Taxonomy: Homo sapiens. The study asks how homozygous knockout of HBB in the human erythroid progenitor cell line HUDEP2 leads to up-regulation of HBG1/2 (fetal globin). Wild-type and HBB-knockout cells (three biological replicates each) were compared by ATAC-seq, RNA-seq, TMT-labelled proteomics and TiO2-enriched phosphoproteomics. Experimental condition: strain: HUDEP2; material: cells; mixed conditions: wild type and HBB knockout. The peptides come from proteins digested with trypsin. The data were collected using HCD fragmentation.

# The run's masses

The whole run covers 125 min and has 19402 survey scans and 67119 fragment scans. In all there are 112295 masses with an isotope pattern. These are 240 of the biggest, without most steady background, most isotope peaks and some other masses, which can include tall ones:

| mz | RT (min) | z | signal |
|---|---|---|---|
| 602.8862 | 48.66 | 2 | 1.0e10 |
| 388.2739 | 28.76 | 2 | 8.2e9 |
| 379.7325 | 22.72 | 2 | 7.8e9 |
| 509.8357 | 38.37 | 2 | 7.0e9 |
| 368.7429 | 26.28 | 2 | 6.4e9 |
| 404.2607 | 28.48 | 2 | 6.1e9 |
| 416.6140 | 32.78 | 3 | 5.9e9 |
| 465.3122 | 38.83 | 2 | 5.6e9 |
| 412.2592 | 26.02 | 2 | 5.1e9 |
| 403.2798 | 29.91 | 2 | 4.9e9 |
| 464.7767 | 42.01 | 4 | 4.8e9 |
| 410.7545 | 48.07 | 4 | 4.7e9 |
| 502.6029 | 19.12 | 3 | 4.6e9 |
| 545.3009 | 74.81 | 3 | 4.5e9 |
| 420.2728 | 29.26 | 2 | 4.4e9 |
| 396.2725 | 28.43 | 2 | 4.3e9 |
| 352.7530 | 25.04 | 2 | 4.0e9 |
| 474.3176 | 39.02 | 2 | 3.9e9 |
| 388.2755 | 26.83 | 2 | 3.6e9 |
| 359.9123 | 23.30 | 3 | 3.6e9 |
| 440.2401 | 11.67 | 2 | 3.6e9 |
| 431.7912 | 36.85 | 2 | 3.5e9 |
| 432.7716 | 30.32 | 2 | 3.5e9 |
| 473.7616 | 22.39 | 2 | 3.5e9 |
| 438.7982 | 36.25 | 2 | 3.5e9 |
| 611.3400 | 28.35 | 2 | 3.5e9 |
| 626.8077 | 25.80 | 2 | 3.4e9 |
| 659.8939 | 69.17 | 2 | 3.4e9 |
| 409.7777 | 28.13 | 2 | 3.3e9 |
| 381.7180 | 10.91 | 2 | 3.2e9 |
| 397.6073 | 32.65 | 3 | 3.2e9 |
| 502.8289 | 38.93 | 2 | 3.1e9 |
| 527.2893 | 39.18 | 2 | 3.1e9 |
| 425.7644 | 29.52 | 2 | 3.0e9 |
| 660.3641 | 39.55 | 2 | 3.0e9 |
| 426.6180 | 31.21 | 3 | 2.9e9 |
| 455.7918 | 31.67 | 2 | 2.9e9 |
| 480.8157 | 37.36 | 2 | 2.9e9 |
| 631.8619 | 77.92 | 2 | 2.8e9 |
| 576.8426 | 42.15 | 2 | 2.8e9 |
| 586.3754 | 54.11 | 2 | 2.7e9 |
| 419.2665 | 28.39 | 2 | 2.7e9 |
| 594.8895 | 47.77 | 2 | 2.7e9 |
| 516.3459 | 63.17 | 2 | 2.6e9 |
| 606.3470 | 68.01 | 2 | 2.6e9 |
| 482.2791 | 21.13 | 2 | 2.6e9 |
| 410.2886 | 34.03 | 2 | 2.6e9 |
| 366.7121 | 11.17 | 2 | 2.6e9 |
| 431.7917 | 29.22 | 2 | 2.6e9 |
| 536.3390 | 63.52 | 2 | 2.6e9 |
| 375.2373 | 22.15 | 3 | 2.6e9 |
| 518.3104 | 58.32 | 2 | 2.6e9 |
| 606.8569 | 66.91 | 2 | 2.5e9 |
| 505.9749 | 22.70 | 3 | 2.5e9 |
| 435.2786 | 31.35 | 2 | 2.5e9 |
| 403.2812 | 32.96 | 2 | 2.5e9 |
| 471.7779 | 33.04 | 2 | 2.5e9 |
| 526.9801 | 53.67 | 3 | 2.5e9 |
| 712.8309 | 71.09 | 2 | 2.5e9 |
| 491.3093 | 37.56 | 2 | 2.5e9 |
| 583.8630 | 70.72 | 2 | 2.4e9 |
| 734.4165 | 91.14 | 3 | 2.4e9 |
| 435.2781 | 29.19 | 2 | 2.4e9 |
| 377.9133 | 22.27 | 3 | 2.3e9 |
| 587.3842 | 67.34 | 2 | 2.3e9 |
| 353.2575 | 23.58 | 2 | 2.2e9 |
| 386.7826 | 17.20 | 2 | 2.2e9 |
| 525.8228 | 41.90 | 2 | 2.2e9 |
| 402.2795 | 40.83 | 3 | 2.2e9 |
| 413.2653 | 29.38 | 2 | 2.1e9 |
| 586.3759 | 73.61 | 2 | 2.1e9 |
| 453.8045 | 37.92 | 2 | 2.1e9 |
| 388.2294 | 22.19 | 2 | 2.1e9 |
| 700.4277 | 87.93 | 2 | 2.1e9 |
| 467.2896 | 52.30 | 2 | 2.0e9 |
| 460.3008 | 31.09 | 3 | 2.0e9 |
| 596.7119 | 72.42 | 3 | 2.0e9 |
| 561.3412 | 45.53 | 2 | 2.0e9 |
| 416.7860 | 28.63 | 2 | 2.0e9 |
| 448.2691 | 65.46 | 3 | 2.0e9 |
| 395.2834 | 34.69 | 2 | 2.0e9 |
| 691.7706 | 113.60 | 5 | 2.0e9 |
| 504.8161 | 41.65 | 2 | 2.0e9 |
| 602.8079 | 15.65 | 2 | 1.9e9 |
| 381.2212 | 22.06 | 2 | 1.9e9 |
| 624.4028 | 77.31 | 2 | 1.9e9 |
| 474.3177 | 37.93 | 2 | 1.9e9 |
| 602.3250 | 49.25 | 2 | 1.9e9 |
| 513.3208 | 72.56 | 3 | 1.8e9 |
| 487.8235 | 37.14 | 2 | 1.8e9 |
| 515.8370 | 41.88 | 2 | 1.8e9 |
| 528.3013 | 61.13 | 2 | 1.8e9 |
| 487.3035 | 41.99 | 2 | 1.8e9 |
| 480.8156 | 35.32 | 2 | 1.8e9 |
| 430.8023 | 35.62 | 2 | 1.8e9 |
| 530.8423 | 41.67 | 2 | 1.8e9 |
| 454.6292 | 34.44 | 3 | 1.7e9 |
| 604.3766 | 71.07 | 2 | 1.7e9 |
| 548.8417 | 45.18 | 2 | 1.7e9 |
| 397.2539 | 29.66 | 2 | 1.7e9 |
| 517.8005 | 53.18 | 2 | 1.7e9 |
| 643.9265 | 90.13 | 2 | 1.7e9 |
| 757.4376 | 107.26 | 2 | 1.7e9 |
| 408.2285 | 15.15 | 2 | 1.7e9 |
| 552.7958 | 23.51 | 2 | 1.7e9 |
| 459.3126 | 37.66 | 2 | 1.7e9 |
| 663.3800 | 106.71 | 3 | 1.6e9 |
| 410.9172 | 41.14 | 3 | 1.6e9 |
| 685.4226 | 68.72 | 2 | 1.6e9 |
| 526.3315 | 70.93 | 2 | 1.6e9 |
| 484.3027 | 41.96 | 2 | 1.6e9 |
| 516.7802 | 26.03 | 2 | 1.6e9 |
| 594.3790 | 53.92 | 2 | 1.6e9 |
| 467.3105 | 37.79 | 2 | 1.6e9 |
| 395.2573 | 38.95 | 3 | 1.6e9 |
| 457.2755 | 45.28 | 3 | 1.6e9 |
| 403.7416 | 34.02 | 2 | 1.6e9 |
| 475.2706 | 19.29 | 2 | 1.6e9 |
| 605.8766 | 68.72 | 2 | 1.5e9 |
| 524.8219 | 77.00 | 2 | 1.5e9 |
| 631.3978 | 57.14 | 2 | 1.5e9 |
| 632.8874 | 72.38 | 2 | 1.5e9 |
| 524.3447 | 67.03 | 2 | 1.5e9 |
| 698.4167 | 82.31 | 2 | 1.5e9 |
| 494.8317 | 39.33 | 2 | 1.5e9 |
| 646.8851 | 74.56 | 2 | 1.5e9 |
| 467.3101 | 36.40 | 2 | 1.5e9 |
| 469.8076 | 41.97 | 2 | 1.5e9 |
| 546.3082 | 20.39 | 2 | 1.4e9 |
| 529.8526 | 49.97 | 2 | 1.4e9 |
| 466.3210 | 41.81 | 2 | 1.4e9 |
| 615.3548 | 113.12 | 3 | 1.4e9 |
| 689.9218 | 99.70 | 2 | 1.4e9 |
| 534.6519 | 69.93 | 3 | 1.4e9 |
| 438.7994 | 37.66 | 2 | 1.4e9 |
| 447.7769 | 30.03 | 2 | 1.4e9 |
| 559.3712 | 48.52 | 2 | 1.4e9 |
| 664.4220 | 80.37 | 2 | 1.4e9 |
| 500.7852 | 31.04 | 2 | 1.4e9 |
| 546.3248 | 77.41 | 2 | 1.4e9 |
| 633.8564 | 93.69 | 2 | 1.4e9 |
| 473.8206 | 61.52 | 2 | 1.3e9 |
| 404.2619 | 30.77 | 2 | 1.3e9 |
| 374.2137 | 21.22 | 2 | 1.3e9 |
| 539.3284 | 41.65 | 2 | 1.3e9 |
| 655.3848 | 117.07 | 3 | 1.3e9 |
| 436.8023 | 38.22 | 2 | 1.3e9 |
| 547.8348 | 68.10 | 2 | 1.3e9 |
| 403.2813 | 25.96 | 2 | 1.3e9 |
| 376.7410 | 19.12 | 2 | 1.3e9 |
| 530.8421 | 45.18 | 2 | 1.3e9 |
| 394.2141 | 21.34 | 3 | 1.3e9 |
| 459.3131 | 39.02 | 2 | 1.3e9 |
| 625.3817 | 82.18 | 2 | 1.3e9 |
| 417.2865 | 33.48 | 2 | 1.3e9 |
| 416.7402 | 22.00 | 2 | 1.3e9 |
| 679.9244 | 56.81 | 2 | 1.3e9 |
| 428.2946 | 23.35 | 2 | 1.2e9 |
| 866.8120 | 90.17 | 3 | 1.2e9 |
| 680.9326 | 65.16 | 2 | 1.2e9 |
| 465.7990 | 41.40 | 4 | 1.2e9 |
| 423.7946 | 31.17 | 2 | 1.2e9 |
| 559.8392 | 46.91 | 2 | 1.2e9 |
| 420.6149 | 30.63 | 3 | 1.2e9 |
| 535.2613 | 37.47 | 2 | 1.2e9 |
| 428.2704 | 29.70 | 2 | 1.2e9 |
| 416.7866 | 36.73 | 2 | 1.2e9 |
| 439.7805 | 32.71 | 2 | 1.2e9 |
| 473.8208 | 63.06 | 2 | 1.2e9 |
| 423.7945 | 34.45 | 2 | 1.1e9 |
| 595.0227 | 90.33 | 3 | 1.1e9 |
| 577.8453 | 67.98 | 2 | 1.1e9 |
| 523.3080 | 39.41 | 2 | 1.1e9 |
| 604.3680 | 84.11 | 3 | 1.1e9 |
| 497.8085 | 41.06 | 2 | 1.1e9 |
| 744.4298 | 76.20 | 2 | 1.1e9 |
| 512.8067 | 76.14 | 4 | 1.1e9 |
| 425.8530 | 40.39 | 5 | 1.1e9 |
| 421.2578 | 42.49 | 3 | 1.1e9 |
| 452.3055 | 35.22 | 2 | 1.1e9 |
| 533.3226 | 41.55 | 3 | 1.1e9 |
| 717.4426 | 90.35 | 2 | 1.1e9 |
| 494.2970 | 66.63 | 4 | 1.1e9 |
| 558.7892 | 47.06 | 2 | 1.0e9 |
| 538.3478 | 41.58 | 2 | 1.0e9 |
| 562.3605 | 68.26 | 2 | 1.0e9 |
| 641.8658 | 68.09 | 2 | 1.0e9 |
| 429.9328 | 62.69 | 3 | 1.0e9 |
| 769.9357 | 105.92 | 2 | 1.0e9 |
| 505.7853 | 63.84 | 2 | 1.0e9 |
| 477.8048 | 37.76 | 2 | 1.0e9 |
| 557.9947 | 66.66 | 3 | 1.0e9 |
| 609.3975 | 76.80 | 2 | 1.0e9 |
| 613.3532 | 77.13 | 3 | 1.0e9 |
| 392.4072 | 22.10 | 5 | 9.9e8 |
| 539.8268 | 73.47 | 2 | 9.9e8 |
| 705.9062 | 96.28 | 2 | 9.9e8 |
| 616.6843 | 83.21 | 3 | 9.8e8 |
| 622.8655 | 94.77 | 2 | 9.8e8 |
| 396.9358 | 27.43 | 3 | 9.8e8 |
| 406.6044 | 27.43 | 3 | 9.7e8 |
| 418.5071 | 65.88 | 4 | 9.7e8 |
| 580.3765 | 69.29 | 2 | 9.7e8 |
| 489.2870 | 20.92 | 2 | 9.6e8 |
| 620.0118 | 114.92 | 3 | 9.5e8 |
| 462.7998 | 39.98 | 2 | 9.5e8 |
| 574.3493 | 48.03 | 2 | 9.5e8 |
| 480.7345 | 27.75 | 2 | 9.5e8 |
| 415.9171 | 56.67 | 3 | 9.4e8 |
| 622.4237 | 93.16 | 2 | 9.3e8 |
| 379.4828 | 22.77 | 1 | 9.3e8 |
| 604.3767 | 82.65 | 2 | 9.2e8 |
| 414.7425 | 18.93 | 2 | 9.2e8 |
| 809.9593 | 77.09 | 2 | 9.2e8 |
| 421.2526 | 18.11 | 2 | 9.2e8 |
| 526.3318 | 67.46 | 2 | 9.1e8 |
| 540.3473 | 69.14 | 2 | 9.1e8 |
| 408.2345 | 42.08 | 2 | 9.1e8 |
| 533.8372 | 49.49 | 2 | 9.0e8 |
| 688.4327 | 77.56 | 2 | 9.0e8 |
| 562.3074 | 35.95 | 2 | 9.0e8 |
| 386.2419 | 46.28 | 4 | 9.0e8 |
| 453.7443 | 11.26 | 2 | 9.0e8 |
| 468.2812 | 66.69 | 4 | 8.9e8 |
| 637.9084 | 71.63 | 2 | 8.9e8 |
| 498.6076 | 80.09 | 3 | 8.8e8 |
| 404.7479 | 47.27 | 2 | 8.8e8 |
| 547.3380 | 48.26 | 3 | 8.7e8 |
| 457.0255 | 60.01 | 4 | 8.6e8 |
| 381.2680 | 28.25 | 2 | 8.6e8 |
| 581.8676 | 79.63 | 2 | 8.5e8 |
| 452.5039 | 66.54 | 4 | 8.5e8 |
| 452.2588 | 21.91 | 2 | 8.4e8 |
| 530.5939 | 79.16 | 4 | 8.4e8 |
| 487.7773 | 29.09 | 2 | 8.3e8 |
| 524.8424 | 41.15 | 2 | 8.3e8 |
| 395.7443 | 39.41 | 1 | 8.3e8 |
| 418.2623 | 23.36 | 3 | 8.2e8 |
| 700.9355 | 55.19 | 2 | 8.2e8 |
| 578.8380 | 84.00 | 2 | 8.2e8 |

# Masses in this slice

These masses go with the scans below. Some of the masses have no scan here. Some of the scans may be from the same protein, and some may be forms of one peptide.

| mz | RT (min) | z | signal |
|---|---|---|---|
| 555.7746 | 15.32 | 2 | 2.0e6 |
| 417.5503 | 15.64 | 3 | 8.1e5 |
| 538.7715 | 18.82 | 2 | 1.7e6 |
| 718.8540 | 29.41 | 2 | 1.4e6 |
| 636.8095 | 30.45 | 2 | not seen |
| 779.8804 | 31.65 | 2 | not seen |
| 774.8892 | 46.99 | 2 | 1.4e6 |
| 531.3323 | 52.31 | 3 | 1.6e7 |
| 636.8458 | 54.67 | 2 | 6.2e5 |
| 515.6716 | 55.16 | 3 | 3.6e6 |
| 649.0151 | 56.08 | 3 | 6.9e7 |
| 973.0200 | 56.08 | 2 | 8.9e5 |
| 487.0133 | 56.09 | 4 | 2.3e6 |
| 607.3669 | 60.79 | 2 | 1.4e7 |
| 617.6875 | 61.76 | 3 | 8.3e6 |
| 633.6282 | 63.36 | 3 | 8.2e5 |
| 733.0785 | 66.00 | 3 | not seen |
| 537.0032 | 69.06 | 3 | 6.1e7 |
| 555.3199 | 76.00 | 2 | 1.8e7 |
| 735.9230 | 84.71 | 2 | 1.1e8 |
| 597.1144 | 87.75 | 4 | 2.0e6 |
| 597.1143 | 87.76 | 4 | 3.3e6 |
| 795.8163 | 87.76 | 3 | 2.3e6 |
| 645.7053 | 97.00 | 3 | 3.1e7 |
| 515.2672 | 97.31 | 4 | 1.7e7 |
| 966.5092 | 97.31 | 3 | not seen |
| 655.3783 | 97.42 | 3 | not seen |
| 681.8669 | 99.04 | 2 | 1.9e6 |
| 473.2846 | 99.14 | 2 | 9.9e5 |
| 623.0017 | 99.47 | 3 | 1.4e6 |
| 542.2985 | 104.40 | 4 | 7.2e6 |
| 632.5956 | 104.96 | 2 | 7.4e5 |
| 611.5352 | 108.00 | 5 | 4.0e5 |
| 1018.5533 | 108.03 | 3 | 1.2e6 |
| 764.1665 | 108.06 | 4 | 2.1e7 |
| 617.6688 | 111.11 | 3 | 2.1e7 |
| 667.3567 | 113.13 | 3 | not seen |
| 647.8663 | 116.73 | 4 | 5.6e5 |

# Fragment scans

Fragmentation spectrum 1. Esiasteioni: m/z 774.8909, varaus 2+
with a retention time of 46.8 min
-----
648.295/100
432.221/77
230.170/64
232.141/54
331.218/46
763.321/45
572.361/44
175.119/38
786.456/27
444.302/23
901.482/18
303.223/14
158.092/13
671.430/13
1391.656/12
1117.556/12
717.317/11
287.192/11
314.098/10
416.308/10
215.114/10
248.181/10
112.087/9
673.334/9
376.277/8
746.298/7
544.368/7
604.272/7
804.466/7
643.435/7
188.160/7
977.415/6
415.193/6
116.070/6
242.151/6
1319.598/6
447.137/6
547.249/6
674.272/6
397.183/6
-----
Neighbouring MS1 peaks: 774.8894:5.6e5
Candidates:
1. (tmt)-TIQVDN(deam)TDAEGR 0.99
Peak annotations: 112.087 immonium R-NH3, 158.092 y1-NH3+, 175.119 y1+, 215.114 y2-NH3+, 230.170 whole tag, 232.141 y2+, 242.151 internal-IQ, 303.223 a1+, 331.218 b1+, 415.193 y4-NH3+, 416.308 a2+, 432.221 y4+, 444.302 b2+, 447.137 internal-DN(deam)TD, 544.368 a3+, 547.249 y5+, 572.361 b3+, 643.435 a4+, 648.295 y6+, 671.430 b4+, 746.298 y7-NH3+, 763.321 y7+, 786.456 b5+, 901.482 b6+, 977.415 y9+, 1117.556 b8+

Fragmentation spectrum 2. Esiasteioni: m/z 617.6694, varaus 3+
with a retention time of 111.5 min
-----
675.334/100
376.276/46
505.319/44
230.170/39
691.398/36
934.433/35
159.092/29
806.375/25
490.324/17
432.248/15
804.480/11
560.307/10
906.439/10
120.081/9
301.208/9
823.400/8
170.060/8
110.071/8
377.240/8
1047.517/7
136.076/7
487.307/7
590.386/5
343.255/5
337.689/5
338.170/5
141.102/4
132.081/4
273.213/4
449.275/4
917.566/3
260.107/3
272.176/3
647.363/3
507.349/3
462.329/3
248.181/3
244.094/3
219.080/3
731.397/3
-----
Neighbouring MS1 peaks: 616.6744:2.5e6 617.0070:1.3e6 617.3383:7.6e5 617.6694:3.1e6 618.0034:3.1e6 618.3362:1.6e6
Candidates:
1. (tmt)-AMQDMQLLWEK(tmt) 0.99
Peak annotations: 159.092 immonium W, 230.170 whole tag, 244.094 internal-QD, 260.107 internal-MQ, 273.213 a1+, 301.208 b1+, 337.689 y3-NH3++, 376.276 y1+, 432.248 b2+, 487.307 y2-H2O+, 505.319 y2+, 560.307 b3+, 675.334 b4+, 691.398 y3+, 804.480 y4+, 806.375 b5+, 906.439 a6+, 917.566 y5+, 934.433 b6+, 1047.517 b7+

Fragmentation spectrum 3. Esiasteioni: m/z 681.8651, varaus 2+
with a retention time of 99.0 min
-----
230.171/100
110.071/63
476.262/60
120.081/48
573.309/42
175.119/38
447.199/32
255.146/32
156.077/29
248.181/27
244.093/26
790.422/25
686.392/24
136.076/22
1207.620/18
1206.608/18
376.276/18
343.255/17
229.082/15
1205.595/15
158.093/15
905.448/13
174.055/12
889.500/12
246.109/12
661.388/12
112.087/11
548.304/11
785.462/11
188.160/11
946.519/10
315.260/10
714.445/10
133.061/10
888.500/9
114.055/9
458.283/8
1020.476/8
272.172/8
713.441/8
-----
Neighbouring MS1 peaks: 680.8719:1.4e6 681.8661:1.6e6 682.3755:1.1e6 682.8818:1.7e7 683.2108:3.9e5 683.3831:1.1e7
Candidates:
1. (tmt)-LDDLVNW(diox)AR 0.90
Peak annotations: 112.087 immonium R-NH3, 158.093 y1-NH3+, 175.119 y1+, 230.171 whole tag, 315.260 a1+, 343.255 b1+, 447.199 y3-NH3+, 458.283 b2+, 573.309 b3+, 686.392 b4+, 785.462 b5+, 790.422 y6+, 905.448 y7+, 1020.476 y8+

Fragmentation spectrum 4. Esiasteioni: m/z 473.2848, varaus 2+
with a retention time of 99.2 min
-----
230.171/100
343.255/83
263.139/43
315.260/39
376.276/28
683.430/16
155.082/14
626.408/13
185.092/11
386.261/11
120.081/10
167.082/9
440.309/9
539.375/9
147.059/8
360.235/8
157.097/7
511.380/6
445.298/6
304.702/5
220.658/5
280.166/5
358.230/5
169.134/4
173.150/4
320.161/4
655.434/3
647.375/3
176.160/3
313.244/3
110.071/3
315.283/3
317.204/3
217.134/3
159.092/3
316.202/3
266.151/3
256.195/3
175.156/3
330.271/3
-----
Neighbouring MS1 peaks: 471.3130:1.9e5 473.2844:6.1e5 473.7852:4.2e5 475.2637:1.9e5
Candidates:
1. (tmt)-IPVSGPF 0.95
Peak annotations: 120.081 immonium F, 155.082 internal-GP, 230.171 whole tag, 263.139 y2+, 315.260 a1+, 320.161 y3+, 343.255 b1+, 440.309 b2+, 511.380 a3+, 539.375 b3+, 626.408 b4+, 655.434 a5+, 683.430 b5+

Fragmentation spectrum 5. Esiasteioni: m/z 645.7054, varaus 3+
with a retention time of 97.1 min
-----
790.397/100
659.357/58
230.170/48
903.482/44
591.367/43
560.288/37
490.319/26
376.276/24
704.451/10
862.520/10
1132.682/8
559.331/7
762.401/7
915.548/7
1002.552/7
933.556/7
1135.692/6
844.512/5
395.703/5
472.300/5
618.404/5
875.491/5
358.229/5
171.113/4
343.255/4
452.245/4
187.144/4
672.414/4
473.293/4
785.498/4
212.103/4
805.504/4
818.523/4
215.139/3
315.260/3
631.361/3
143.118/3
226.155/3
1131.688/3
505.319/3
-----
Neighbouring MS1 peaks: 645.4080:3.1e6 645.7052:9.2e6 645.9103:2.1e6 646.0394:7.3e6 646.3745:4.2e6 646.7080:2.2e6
Candidates:
1. (tmt)-QSDVMIVAGTLTNK(tmt) 0.99
Peak annotations: 143.118 internal-VA-CO, 171.113 internal-VA, 187.144 internal-TL-CO, 215.139 internal-TL, 230.170 whole tag, 358.229 b1+, 376.276 y1+, 473.293 y2-NH3+, 490.319 y2+, 560.288 b3+, 591.367 y3+, 631.361 a4+, 659.357 b4+, 704.451 y4+, 762.401 a5+, 790.397 b5+, 805.504 y5+, 844.512 y6-H2O+, 862.520 y6+, 875.491 a6+, 903.482 b6+, 915.548 y7-H2O+, 933.556 y7+, 1002.552 b7+
Probable second peptide in the scan: (tmt)-LESLLEK(tmt) (2+, m/z 645.41): 472.300 b2+, 505.319 y2+, 559.331 b3+, 618.404 y3+, 672.414 b4+, 785.498 b5+, 818.523 y5+

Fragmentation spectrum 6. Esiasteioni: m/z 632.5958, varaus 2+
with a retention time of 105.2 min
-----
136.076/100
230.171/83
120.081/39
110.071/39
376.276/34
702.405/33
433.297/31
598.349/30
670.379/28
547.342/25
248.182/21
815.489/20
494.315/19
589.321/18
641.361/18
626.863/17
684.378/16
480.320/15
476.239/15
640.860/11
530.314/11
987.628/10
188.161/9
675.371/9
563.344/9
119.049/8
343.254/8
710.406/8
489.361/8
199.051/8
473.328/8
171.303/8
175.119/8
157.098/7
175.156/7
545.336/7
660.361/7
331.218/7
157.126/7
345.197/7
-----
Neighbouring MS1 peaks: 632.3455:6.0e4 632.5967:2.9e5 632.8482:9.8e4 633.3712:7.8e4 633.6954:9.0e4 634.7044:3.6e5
Candidates: unassigned

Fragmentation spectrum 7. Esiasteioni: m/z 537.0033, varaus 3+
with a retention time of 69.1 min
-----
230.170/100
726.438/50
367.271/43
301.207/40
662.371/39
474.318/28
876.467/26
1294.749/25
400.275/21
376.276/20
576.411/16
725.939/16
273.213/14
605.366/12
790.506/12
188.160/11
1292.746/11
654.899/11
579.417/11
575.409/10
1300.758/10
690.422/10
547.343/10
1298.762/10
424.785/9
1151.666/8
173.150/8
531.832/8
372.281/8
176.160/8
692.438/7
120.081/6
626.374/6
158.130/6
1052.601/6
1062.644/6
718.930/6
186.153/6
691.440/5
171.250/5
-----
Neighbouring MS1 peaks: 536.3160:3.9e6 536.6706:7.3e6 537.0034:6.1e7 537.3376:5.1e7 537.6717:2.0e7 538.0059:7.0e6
Candidates:
1. (tmt)-AVFDVDK(tmt)K(tmt) 0.99
Peak annotations: 120.081 immonium F, 230.170 whole tag, 273.213 a1+, 301.207 b1+, 367.271 y2++, 372.281 a2+, 376.276 y1+, 400.275 b2+, 424.785 y3++, 474.318 y4++, 531.832 y5++, 547.343 b3+, 605.366 y6++, 654.899 y7++, 662.371 b4+, 876.467 b6+

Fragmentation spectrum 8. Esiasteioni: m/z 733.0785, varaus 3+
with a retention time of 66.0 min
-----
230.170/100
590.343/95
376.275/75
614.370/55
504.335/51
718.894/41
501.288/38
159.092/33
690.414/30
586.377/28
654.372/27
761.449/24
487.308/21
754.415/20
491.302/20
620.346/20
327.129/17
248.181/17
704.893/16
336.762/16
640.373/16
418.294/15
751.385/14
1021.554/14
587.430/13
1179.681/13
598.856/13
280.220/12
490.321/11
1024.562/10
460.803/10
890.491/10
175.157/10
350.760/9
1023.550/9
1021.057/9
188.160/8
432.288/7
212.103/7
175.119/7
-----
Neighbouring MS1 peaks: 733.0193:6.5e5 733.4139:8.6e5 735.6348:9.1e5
Candidates:
1. (tmt)-K(tmt)LYGSGDQEAWQK(tmt) 0.99
Peak annotations: 159.092 immonium W, 230.170 whole tag, 350.760 b2++, 376.275 y1+, 432.288 b3++, 460.803 b4++, 487.308 y2-NH3+, 504.335 y2+, 587.430 b1+, 590.343 b7++, 654.372 b8++, 690.414 y3+, 718.894 b9++, 754.415 b10++, 761.449 y4+, 890.491 y5+, 1179.681 b7+

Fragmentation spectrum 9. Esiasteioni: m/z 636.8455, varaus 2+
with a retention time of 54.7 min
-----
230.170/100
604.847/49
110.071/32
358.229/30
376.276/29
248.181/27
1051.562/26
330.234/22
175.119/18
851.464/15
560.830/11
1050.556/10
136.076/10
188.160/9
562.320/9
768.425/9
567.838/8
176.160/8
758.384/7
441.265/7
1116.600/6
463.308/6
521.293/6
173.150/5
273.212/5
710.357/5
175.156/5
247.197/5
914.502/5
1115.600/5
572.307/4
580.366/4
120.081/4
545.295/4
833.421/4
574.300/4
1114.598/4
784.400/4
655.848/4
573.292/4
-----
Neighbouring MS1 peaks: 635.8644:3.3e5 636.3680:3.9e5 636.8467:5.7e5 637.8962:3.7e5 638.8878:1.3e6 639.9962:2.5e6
Candidates:
1. (tmt)-QM(ox)MGGFK(tmt) 0.90
Peak annotations: 120.081 immonium F, 230.170 whole tag, 330.234 a1+, 358.229 b1+, 376.276 y1+, 441.265 b2-CH4SO+, 572.307 b3-CH4SO+, 580.366 y3+, 604.847 precursor-CH4SO++, 768.425 y5+, 833.421 b6-CH4SO+, 851.464 y6-CH4SO+

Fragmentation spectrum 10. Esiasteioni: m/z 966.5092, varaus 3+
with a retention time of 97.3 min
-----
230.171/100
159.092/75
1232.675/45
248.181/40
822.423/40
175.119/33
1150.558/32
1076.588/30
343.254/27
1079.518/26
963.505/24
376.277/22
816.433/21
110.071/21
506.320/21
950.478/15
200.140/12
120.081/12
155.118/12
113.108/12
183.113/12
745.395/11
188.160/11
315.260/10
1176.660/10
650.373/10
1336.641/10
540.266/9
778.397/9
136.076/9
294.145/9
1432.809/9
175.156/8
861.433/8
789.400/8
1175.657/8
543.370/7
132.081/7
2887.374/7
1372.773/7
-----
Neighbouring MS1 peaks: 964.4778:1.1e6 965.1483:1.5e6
Candidates:
1. (tmt)-LYGSGDQEAWQK(tmt)GVLFASGQNLA 0.90
Peak annotations: 120.081 immonium F, 136.076 immonium Y, 159.092 immonium W, 230.171 whole tag, 315.260 a1+, 343.254 b1+, 506.320 b2+, 650.373 b4+, 789.400 y8-H2O+, 822.423 b6+, 950.478 b7+, 1076.588 y11+, 1079.518 b8+, 1150.558 b9+, 1336.641 b10+

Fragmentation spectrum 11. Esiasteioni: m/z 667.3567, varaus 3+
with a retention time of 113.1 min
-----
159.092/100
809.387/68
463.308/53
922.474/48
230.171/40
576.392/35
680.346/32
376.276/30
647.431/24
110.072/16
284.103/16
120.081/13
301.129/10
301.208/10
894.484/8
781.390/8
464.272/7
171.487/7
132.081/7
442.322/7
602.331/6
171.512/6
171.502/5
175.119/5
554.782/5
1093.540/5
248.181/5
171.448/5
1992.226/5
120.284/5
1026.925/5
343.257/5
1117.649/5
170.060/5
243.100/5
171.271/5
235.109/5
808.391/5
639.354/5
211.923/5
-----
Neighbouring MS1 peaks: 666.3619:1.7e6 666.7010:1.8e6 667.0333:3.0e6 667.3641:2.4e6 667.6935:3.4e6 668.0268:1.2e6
Candidates:
1. (tmt)-AYTDELWNMALSK(tmt) 0.99
Peak annotations: 159.092 immonium W, 230.171 whole tag, 301.129 internal-WN, 301.208 b1+, 376.276 y1+, 463.308 y2+, 464.272 b2+, 576.392 y3+, 647.431 y4+, 680.346 b4+, 781.390 a5+, 809.387 b5+, 894.484 a6+, 922.474 b6+

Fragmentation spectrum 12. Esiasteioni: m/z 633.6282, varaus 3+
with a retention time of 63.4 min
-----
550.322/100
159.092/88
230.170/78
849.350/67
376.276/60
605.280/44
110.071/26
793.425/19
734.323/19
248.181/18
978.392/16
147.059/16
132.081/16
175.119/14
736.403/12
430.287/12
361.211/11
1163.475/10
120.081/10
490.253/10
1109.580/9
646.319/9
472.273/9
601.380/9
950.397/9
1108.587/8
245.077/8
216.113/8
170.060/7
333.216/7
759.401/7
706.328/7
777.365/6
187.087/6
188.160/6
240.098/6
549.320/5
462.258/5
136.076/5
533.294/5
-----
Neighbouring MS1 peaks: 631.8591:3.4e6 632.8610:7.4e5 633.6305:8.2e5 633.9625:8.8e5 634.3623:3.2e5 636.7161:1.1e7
Candidates:
1. [+229.1629]-MEDEDEQGWC[+71.0371]K[+229.1629] 0.90
Peak annotations: 159.092 immonium W, 230.170 whole tag, 245.077 internal-ED, 333.216 a1+, 361.211 b1+, 376.276 y1+, 462.258 a2+, 490.253 b2+, 533.294 y2-NH3+, 550.322 y2+, 605.280 b3+, 706.328 a4+, 734.323 b4+, 736.403 y3+, 793.425 y4+, 849.350 b5+, 950.397 a6+, 978.392 b6+, 1163.475 b8+

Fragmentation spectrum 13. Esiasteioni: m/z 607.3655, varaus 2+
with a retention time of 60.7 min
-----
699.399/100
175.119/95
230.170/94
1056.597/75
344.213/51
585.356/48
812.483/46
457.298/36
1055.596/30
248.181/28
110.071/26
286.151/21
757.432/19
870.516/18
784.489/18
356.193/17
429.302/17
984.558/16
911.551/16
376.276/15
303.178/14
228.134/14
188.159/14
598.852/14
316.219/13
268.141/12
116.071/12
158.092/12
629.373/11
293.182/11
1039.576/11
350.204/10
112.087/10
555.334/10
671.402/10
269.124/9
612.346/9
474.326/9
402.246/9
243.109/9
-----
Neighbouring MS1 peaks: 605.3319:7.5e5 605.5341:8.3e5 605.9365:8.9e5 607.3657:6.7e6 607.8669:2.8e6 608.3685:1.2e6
Candidates:
1. (tmt)-NIQNLVQR 0.99
Peak annotations: 112.087 immonium R-NH3, 158.092 y1-NH3+, 175.119 y1+, 228.134 internal-NL, 230.170 whole tag, 243.109 internal-QN, 286.151 y2-NH3+, 303.178 y2+, 316.219 a1+, 344.213 b1+, 356.193 internal-IQN, 402.246 y3+, 429.302 a2+, 457.298 b2+, 585.356 b3+, 598.852 precursor-NH3++, 612.346 y5-NH3+, 629.373 y5+, 671.402 a4+, 699.399 b4+, 757.432 y6+, 784.489 a5+, 812.483 b5+, 870.516 y7+, 911.551 b6+

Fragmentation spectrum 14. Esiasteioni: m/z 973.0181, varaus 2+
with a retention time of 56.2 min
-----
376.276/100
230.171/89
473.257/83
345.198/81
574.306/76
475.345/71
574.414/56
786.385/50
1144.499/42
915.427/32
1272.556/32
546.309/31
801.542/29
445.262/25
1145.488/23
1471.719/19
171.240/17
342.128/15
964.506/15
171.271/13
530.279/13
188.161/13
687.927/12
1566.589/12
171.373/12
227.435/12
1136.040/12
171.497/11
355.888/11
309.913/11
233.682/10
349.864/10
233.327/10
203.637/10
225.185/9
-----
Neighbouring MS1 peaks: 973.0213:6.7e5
Candidates:
1. (tmt)-DQTPDENDQVVVK(tmt) 0.99
Peak annotations: 230.171 whole tag, 342.128 internal-PDE, 345.198 b1+, 376.276 y1+, 445.262 a2+, 473.257 b2+, 475.345 y2+, 546.309 a3+, 574.306 b3+, 574.414 y3+, 786.385 b5+, 801.542 y5+, 915.427 b6+, 964.506 precursor-NH3++, 1144.499 b8+, 1272.556 b9+

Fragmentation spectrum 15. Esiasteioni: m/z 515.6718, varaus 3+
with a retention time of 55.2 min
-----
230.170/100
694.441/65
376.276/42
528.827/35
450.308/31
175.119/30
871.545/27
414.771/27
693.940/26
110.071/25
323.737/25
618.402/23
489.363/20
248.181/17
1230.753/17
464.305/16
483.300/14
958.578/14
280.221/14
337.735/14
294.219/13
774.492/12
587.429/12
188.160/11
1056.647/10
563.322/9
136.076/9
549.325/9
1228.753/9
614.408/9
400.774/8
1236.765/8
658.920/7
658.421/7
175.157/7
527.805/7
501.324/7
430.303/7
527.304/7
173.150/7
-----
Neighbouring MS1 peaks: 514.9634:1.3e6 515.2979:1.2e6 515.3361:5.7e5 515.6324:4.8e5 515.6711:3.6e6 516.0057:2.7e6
Candidates:
1. (tmt)-K(tmt)SPGVEIK(tmt) 0.99
Peak annotations: 230.170 whole tag, 294.219 b1++, 337.735 b2++, 376.276 y1+, 414.771 b4++, 464.305 b5++, 489.363 y2+, 528.827 b6++, 587.429 b1+, 618.402 y3+, 774.492 y5+, 871.545 y6+, 958.578 y7+, 1056.647 b6+

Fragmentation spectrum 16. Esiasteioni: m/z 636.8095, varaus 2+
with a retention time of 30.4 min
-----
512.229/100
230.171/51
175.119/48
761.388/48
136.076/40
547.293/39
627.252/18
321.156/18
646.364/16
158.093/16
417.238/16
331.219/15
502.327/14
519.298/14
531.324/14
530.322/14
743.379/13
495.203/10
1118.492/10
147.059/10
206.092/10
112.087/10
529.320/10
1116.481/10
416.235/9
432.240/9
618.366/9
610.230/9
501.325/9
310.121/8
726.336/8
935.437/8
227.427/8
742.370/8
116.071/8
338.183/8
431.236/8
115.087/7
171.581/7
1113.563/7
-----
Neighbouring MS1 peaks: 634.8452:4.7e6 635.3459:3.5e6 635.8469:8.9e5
Candidates:
1. [+229.1629]-TSEVN[+0.9840]C[+71.0371]YR 0.90
Peak annotations: 112.087 immonium R-NH3, 136.076 immonium Y, 158.093 y1-NH3+, 175.119 y1+, 230.171 whole tag, 321.156 y2-NH3+, 331.219 b1+, 338.183 y2+, 495.203 y3-NH3+, 512.229 y3+, 519.298 a3+, 547.293 b3+, 610.230 y4-NH3+, 618.366 a4+, 627.252 y4+, 646.364 b4+, 743.379 b5-H2O+, 761.388 b5+, 935.437 b6+

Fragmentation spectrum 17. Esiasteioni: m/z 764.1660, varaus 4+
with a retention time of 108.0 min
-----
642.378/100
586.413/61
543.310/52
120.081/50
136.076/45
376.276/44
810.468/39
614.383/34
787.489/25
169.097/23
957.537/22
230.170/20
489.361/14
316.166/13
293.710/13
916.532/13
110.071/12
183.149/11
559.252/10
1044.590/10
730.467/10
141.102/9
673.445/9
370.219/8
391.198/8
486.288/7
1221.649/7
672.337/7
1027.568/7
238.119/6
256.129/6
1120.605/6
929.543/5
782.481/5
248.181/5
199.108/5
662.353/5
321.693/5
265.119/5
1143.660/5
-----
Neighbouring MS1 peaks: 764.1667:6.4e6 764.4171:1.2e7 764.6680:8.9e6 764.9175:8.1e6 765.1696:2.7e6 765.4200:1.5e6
Candidates:
1. (tmt)-AGGAGVPAFYTPTGYGTLVQEGGSPIK(tmt) 0.99
Peak annotations: 120.081 immonium F, 136.076 immonium Y, 141.102 internal-PA-CO, 169.097 internal-PA, 199.108 internal-TP, 230.170 whole tag, 238.119 internal-PTG-H2O, 256.129 internal-PTG, 265.119 internal-YT, 293.710 y3++, 316.166 internal-PAF, 376.276 y1+, 486.288 b4+, 489.361 y2+, 543.310 b5+, 586.413 y3+, 614.383 a6+, 642.378 b6+, 673.445 y4+, 730.467 y5+, 787.489 y6+, 810.468 b8+, 916.532 y7+, 929.543 a9+, 957.537 b9+, 1027.568 y8-NH3+, 1044.590 y8+, 1120.605 b10+, 1143.660 y9+, 1221.649 b11+

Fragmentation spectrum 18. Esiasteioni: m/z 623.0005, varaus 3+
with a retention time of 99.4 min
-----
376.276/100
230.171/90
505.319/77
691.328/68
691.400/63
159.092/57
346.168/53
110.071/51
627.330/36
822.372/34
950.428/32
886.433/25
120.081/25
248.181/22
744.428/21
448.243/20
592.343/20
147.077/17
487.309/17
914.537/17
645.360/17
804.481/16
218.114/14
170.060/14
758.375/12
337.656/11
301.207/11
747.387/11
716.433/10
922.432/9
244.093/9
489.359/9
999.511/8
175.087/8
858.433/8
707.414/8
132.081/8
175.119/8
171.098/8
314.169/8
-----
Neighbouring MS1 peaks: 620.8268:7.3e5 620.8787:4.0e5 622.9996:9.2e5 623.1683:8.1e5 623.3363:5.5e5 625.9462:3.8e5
Compared with scan 2, this peptide measures about 15.99 Da heavier. The peaks in common include that scan's b1+, y1+, y2+, y3+ and y4+. Shifted by that mass: scan 2's b2+ to 448.243, b4+ to 691.328, b5+ to 822.372, b6+ to 950.428.
Candidates:
1. (tmt)-AM(ox)QDMQLLWEK(tmt) 0.99
Peak annotations: 159.092 immonium W, 230.171 whole tag, 244.093 internal-QD, 301.207 b1+, 376.276 y1+, 448.243 b2+, 487.309 y2-H2O+, 505.319 y2+, 627.330 b4-CH4SO+, 691.328 b4+, 691.400 y3+, 758.375 b5-CH4SO+, 804.481 y4+, 822.372 b5+, 886.433 b6-CH4SO+, 922.432 a6+, 950.428 b6+, 999.511 b7-CH4SO+

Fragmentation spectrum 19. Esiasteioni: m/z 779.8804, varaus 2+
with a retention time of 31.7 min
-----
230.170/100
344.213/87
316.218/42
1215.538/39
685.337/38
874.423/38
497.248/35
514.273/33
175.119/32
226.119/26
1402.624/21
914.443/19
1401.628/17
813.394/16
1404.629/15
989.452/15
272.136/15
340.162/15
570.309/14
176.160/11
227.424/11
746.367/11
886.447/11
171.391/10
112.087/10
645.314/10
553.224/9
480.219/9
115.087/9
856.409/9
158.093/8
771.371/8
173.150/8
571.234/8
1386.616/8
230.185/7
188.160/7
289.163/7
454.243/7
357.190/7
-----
Candidates:
1. (tmt)-NPEDQTMPQNR 0.99
Peak annotations: 112.087 immonium R-NH3, 158.093 y1-NH3+, 175.119 y1+, 226.119 internal-PQ, 230.170 whole tag, 272.136 y2-NH3+, 289.163 y2+, 316.218 a1+, 340.162 internal-PQN, 344.213 b1+, 497.248 y4-NH3+, 514.273 y4+, 570.309 b3+, 571.234 internal-PEDQT, 645.314 y5+, 685.337 b4+, 746.367 y6+, 771.371 precursor-NH3++, 813.394 b5+, 856.409 y7-H2O+, 874.423 y7+, 886.447 a6+, 914.443 b6+, 989.452 y8+, 1215.538 y10+

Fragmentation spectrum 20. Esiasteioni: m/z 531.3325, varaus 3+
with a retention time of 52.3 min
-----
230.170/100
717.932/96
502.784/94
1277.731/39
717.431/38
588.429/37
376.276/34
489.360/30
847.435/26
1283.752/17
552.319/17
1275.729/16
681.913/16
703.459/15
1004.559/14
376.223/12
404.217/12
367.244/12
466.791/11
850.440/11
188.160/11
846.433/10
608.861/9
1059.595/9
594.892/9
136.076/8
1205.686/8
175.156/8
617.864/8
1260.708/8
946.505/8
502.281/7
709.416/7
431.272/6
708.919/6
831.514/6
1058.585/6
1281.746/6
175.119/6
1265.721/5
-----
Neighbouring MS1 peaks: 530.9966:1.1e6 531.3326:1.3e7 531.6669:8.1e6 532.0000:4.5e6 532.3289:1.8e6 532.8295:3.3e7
Candidates:
1. [+229.1629]-C[+71.0371]K[+229.1629]QDVLK[+229.1629] 0.90
Peak annotations: 230.170 whole tag, 376.223 a1+, 376.276 y1+, 404.217 b1+, 489.360 y2+, 502.784 b4++, 552.319 b5++, 588.429 y3+, 594.892 y6++, 608.861 b6++, 703.459 y4+, 831.514 y5+, 1004.559 b4+

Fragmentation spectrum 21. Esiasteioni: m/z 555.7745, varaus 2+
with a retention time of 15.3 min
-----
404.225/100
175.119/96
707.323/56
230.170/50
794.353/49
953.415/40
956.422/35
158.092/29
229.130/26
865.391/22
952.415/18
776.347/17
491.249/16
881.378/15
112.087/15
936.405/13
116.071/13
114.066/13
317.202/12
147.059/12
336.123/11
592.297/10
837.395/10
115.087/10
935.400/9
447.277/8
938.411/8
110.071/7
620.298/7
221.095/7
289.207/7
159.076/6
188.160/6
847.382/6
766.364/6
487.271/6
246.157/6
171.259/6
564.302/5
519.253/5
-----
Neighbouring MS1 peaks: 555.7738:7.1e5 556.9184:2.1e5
Candidates:
1. [+229.1629]-SC[+71.0371]TDSAAR 0.90
Peak annotations: 112.087 immonium R-NH3, 158.092 y1-NH3+, 159.076 internal-SA, 175.119 y1+, 229.130 y2-NH3+, 230.170 whole tag, 246.157 y2+, 289.207 a1+, 317.202 b1+, 404.225 y4+, 491.249 b2+, 519.253 y5+, 564.302 a3+, 592.297 b3+, 620.298 y6+, 707.323 b4+, 766.364 a5+, 776.347 b5-H2O+, 794.353 b5+, 837.395 a6+, 847.382 b6-H2O+, 865.391 b6+

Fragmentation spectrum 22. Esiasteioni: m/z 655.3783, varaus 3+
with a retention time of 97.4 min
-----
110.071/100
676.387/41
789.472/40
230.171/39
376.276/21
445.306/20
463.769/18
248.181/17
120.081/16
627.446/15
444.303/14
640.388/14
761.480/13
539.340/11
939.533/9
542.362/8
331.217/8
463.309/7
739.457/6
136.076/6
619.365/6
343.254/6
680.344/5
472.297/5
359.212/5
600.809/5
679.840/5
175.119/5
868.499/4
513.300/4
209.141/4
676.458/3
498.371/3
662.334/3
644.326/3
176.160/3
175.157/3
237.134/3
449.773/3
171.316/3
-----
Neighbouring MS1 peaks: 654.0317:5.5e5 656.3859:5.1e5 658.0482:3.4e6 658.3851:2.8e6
Candidates:
1. (tmt)-ELFGIHVAEVTYK(tmt) 0.99
Peak annotations: 110.071 immonium H, 120.081 immonium F, 136.076 immonium Y, 209.141 internal-HV-CO, 230.171 whole tag, 237.134 internal-HV, 331.217 a1+, 359.212 b1+, 376.276 y1+, 444.303 a2+, 463.769 b6++, 472.297 b2+, 513.300 b7++, 539.340 y2+, 619.365 b3+, 640.388 y3+, 676.387 b4+, 739.457 y4+, 761.480 a5+, 789.472 b5+, 868.499 y5+, 939.533 y6+

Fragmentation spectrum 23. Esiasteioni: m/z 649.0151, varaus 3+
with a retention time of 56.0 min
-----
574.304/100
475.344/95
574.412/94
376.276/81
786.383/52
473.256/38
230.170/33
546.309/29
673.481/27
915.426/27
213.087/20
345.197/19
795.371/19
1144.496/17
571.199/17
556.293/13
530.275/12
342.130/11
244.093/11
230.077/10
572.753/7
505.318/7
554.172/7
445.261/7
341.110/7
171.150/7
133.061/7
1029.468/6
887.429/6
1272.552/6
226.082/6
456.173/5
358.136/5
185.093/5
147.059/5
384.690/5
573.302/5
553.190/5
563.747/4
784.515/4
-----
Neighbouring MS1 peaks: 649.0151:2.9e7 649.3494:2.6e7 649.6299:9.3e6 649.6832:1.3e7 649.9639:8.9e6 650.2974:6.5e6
Same neutral mass as scan 14, in a different charge state and at about the same time. The peaks in common include scan 14's b3+, b5+, b6+, b8+, b9+, y1+, y2+ and y3+.
Candidates:
1. (tmt)-DQTPDENDQVVVK(tmt) 0.99
Peak annotations: 185.093 internal-PD-CO, 213.087 internal-PD, 226.082 internal-EN-H2O, 230.077 internal-ND, 230.170 whole tag, 244.093 internal-EN, 342.130 internal-PDE, 345.197 b1+, 358.136 internal-NDQ, 376.276 y1+, 445.261 a2+, 456.173 internal-PDEN, 473.256 b2+, 475.344 y2+, 546.309 a3+, 556.293 b3-H2O+, 571.199 internal-PDEND, 574.304 b3+, 574.412 y3+, 673.481 y4+, 784.515 y5-NH3+, 786.383 b5+, 887.429 a6+, 915.426 b6+, 1029.468 b7+, 1144.496 b8+, 1272.552 b9+

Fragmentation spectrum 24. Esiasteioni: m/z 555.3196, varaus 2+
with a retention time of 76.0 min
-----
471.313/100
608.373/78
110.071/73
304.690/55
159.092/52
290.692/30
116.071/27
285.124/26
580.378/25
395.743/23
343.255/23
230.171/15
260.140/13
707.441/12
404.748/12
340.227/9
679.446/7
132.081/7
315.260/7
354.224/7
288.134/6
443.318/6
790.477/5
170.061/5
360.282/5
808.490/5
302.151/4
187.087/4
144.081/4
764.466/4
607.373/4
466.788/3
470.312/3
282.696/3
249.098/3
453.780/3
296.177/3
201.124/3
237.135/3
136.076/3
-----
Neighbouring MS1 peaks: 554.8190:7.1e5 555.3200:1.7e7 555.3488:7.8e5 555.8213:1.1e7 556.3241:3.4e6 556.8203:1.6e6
Candidates:
1. (tmt)-IQHVTWP 0.99
Peak annotations: 110.071 immonium H, 116.071 y1+, 159.092 immonium W, 201.124 internal-VT, 230.171 whole tag, 237.135 internal-HV, 260.140 internal-TW-CO, 288.134 internal-TW, 302.151 y2+, 315.260 a1+, 343.255 b1+, 354.224 b4++, 395.743 b5-H2O++, 404.748 b5++, 443.318 a2+, 471.313 b2+, 580.378 a3+, 608.373 b3+, 679.446 a4+, 707.441 b4+, 790.477 b5-H2O+, 808.490 b5+

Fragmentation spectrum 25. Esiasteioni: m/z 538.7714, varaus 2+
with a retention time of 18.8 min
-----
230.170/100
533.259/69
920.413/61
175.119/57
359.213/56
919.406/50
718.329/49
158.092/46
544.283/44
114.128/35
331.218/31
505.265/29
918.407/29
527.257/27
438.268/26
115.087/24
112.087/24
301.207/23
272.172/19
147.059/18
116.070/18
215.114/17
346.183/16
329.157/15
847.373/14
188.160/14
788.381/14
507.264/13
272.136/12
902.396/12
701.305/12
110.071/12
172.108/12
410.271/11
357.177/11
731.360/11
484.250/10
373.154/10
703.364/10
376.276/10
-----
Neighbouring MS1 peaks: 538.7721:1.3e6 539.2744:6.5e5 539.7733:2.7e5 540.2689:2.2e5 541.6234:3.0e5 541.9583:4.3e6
Candidates:
1. [+229.1629]-EC[+71.0371]PTGGGR 0.90
Peak annotations: 112.087 immonium R-NH3, 158.092 y1-NH3+, 175.119 y1+, 215.114 y2-NH3+, 230.170 whole tag, 272.136 y3-NH3+, 329.157 y4-NH3+, 331.218 a1+, 346.183 y4+, 359.213 b1+, 373.154 internal-C[+71.0371]PT, 505.265 a2+, 527.257 y6-NH3+, 533.259 b2+, 544.283 y6+, 701.305 y7-NH3+, 703.364 a4+, 718.329 y7+, 731.360 b4+, 788.381 b5+

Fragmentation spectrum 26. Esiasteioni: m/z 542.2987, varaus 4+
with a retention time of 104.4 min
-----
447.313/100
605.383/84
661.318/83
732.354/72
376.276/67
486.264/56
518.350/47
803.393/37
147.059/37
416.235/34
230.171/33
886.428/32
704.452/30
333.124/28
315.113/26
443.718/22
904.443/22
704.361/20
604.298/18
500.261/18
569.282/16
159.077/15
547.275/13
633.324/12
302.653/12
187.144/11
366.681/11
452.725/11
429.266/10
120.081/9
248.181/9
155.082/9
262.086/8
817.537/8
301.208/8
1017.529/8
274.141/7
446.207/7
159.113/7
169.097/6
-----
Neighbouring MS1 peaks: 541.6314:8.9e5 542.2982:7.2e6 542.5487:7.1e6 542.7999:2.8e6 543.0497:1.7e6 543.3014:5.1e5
Candidates:
1. [+229.1629]-ADMGGAATIC[+71.0371]SAIVSAAK[+229.1629] 0.90
Peak annotations: 159.077 internal-SA, 230.171 whole tag, 262.086 internal-C[+71.0371]S, 301.208 b1+, 315.113 internal-C[+71.0371]SA-H2O, 333.124 internal-C[+71.0371]SA, 376.276 y1+, 416.235 b2+, 446.207 internal-IC[+71.0371]SA, 447.313 y2+, 518.350 y3+, 547.275 b3+, 604.298 b4+, 605.383 y4+, 633.324 a5+, 661.318 b5+, 704.361 a6+, 704.452 y5+, 732.354 b6+, 803.393 b7+, 817.537 y6+, 886.428 b8-H2O+, 904.443 b8+, 1017.529 b9+

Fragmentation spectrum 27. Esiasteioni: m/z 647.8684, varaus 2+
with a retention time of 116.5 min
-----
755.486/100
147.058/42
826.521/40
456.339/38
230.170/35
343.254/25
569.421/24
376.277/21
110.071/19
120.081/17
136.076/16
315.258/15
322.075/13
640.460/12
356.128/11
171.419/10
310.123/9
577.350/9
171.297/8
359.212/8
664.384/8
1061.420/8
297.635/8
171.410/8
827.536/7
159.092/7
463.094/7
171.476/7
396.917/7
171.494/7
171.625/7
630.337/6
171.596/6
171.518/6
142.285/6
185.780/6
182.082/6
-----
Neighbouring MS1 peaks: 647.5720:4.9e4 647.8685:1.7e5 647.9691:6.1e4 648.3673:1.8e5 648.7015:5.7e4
Candidates:
1. [+229.1629]-LILADALC[+71.0371]Y 0.90
Peak annotations: 136.076 immonium Y, 182.082 y1+, 230.170 whole tag, 315.258 a1+, 343.254 b1+, 356.128 y2+, 456.339 b2+, 569.421 b3+, 640.460 b4+, 755.486 b5+, 826.521 b6+

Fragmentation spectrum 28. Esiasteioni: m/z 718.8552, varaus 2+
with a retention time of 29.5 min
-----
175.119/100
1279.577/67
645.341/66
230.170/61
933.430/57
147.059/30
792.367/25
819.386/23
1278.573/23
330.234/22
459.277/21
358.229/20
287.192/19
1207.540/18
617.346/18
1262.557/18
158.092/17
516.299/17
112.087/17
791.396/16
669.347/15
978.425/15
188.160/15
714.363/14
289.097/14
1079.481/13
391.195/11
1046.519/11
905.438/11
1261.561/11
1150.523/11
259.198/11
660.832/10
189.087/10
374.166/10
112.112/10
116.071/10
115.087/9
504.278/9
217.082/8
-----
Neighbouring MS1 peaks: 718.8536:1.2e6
Candidates:
1. [+229.1629]-GATGEC[+71.0371]NISER 0.90
Peak annotations: 112.087 immonium R-NH3, 158.092 y1-NH3+, 175.119 y1+, 189.087 internal-SE-CO, 217.082 internal-SE, 230.170 whole tag, 259.198 a1+, 287.192 b1+, 289.097 internal-C[+71.0371]N, 330.234 a2+, 358.229 b2+, 374.166 y3-NH3+, 391.195 y3+, 459.277 b3+, 504.278 y4+, 516.299 b4+, 617.346 a5+, 645.341 b5+, 791.396 a6+, 792.367 y6+, 819.386 b6+, 905.438 a7+, 933.430 b7+, 978.425 y8+, 1046.519 b8+, 1079.481 y9+, 1150.523 y10+

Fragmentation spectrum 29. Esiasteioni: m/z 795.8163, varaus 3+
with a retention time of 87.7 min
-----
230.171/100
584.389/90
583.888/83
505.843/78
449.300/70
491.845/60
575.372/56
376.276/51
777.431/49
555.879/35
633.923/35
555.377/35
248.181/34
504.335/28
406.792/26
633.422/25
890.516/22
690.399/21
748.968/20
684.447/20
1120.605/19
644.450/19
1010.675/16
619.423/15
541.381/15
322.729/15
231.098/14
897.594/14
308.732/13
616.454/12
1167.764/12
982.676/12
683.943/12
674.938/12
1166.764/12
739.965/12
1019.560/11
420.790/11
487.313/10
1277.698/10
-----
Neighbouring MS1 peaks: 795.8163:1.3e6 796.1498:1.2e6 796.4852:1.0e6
Candidates:
1. (tmt)-GK(tmt)PVGLVGVTELSDAQK(tmt) 0.99
Peak annotations: 230.171 whole tag, 231.098 internal-TE, 322.729 b2++, 376.276 y1+, 420.790 b4++, 449.300 b5++, 487.313 y2-NH3+, 504.335 y2+, 505.843 b6++, 555.377 b7++, 555.879 b7++ 13C, 575.372 y3+, 583.888 b8++, 584.389 b8++ 13C, 616.454 a2+, 633.422 b9++, 633.923 b9++ 13C, 644.450 b2+, 674.938 b10-H2O++, 683.943 b10++, 684.447 b10++ 13C, 690.399 y4+, 777.431 y5+, 890.516 y6+, 897.594 b5+, 982.676 a6+, 1010.675 b6+, 1019.560 y7+, 1120.605 y8+, 1166.764 b8+, 1167.764 b8+ 13C

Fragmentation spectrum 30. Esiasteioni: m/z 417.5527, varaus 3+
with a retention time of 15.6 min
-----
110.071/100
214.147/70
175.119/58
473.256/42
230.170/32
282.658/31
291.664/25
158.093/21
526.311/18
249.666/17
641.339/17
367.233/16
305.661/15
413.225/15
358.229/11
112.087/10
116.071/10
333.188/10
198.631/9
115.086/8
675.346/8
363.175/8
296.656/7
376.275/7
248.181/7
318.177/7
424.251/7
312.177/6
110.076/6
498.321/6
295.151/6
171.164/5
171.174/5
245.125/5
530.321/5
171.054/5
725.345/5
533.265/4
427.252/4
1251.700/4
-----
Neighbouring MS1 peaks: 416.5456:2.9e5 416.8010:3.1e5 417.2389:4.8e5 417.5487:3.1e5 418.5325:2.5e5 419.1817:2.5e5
Candidates:
1. (tmt)-QN(deam)HDLTHR 0.99
Peak annotations: 110.071 immonium H, 112.087 immonium R-NH3, 158.093 y1-NH3+, 175.119 y1+, 230.170 whole tag, 295.151 y2-NH3+, 296.656 b3-H2O++, 305.661 b3++, 312.177 y2+, 358.229 b1+, 363.175 b4++, 413.225 y3+, 473.256 b2+, 526.311 y4+, 641.339 y5+, 725.345 b4+

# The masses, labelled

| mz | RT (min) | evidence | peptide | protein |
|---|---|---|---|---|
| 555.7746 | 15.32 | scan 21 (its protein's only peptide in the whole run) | [+229.1629]-SC[+71.0371]TDSAAR | CHD6 (rests on one peptide) |
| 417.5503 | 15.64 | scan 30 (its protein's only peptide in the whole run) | (tmt)-QN(deam)HDLTHR | C2orf49 (rests on one peptide) |
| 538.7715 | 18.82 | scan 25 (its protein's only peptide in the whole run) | [+229.1629]-EC[+71.0371]PTGGGR | CNBP (rests on one peptide) |
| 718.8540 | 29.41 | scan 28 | [+229.1629]-GATGEC[+71.0371]NISER | KCTD3 |
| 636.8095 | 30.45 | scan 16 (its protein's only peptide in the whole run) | [+229.1629]-TSEVN[+0.9840]C[+71.0371]YR | CNBP (rests on one peptide) |
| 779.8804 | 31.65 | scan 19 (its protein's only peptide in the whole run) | (tmt)-NPEDQTMPQNR | FAM111A (rests on one peptide) |
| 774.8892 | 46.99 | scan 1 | (tmt)-TIQVDN(deam)TDAEGR | LAP3 |
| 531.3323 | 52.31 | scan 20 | [+229.1629]-C[+71.0371]K[+229.1629]QDVLK[+229.1629] | PACSIN2 |
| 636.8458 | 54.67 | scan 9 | (tmt)-QM(ox)MGGFK(tmt) | PACSIN2 |
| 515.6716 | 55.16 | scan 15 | (tmt)-K(tmt)SPGVEIK(tmt) | KCTD3 |
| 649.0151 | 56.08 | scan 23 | (tmt)-DQTPDENDQVVVK(tmt) | IGF2BP3 |
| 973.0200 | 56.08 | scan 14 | (tmt)-DQTPDENDQVVVK(tmt) | IGF2BP3 |
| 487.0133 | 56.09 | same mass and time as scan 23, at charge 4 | (tmt)-DQTPDENDQVVVK(tmt) | IGF2BP3 |
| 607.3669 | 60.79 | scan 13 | (tmt)-NIQNLVQR | CIAO3 |
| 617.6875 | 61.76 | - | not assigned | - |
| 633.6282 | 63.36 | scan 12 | [+229.1629]-MEDEDEQGWC[+71.0371]K[+229.1629] | PACSIN2 |
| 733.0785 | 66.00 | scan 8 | (tmt)-K(tmt)LYGSGDQEAWQK(tmt) | LAP3 |
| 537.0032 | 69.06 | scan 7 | (tmt)-AVFDVDK(tmt)K(tmt) | OXCT1 |
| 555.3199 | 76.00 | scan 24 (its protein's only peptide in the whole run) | (tmt)-IQHVTWP | C2orf49 (rests on one peptide) |
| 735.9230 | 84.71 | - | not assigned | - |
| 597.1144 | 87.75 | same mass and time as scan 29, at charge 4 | (tmt)-GK(tmt)PVGLVGVTELSDAQK(tmt) | SUGP1 |
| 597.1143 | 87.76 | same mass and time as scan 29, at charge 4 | (tmt)-GK(tmt)PVGLVGVTELSDAQK(tmt) | SUGP1 |
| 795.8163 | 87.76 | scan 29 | (tmt)-GK(tmt)PVGLVGVTELSDAQK(tmt) | SUGP1 |
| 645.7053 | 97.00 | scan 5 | (tmt)-QSDVMIVAGTLTNK(tmt) | NDUFS7 |
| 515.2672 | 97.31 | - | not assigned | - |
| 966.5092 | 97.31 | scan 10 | (tmt)-LYGSGDQEAWQK(tmt)GVLFASGQNLA | LAP3 |
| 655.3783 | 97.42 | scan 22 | (tmt)-ELFGIHVAEVTYK(tmt) | CIAO3 |
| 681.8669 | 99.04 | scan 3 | (tmt)-LDDLVNW(diox)AR | NDUFS7 |
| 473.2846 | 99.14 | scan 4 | (tmt)-IPVSGPF | IGF2BP3 |
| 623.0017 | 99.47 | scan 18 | (tmt)-AM(ox)QDMQLLWEK(tmt) | SUGP1 |
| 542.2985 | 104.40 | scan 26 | [+229.1629]-ADMGGAATIC[+71.0371]SAIVSAAK[+229.1629] | LAP3 |
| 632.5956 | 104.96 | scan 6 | not assigned | - |
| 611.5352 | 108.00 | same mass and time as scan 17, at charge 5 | (tmt)-AGGAGVPAFYTPTGYGTLVQEGGSPIK(tmt) | OXCT1 |
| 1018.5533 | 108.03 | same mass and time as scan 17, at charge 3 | (tmt)-AGGAGVPAFYTPTGYGTLVQEGGSPIK(tmt) | OXCT1 |
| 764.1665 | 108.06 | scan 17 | (tmt)-AGGAGVPAFYTPTGYGTLVQEGGSPIK(tmt) | OXCT1 |
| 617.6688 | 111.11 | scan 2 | (tmt)-AMQDMQLLWEK(tmt) | SUGP1 |
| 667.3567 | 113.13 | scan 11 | (tmt)-AYTDELWNMALSK(tmt) | EXOC6 |
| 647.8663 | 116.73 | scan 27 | [+229.1629]-LILADALC[+71.0371]Y | LAP3 |

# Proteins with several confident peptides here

- Scans 1, 8, 10, 26 and 27: 5 peptides of Cytosol aminopeptidase (LAP3, P28838). These scans cover residues 176-199, 304-321 and 357-377 of its 519 residues.
- Scans 2, 18 and 29: 2 peptides of SURP and G-patch domain-containing protein 1 (SUGP1, Q8IWZ8). These scans cover residues 426-442 and 464-474 of its 645 residues.
- Scans 3 and 5: 2 peptides of NADH dehydrogenase [ubiquinone] iron-sulfur protein 7, mitochondrial (NDUFS7, O75251). These scans cover residues 67-75 and 116-129 of its 213 residues.
- Scans 4, 14 and 23: 2 peptides of Insulin-like growth factor 2 mRNA-binding protein 3 (IGF2BP3, O00425). These scans cover residues 27-33 and 526-538 of its 579 residues.
- Scans 7 and 17: 2 peptides of Succinyl-CoA:3-ketoacid coenzyme A transferase 1, mitochondrial (OXCT1, P55809). These scans cover residues 147-173 and 474-481 of its 520 residues.
- Scans 9, 12 and 20: 3 peptides of Protein kinase C and casein kinase substrate in neurons protein 2 (PACSIN2, Q9UNF0). These scans cover residues 123-129, 197-203 and 456-466 of its 486 residues.
- Scans 13 and 22: 2 peptides of Cytosolic iron-sulfur assembly component 3 (CIAO3, Q9H6Q4). These scans cover residues 330-342 and 372-379 of its 476 residues.
- Scans 15 and 28: 2 peptides of BTB/POZ domain-containing protein KCTD3 (KCTD3, Q9Y597). These scans cover residues 699-717 of its 815 residues.
- Scans 16 and 25: 2 peptides of CCHC-type zinc finger nucleic acid binding protein (CNBP, P62633). These scans cover residues 18-25 and 153-160 of its 177 residues.
- Scans 24 and 30: 2 peptides of Ashwin (C2orf49, Q9BVC5). These scans cover residues 173-180 and 226-232 of its 232 residues.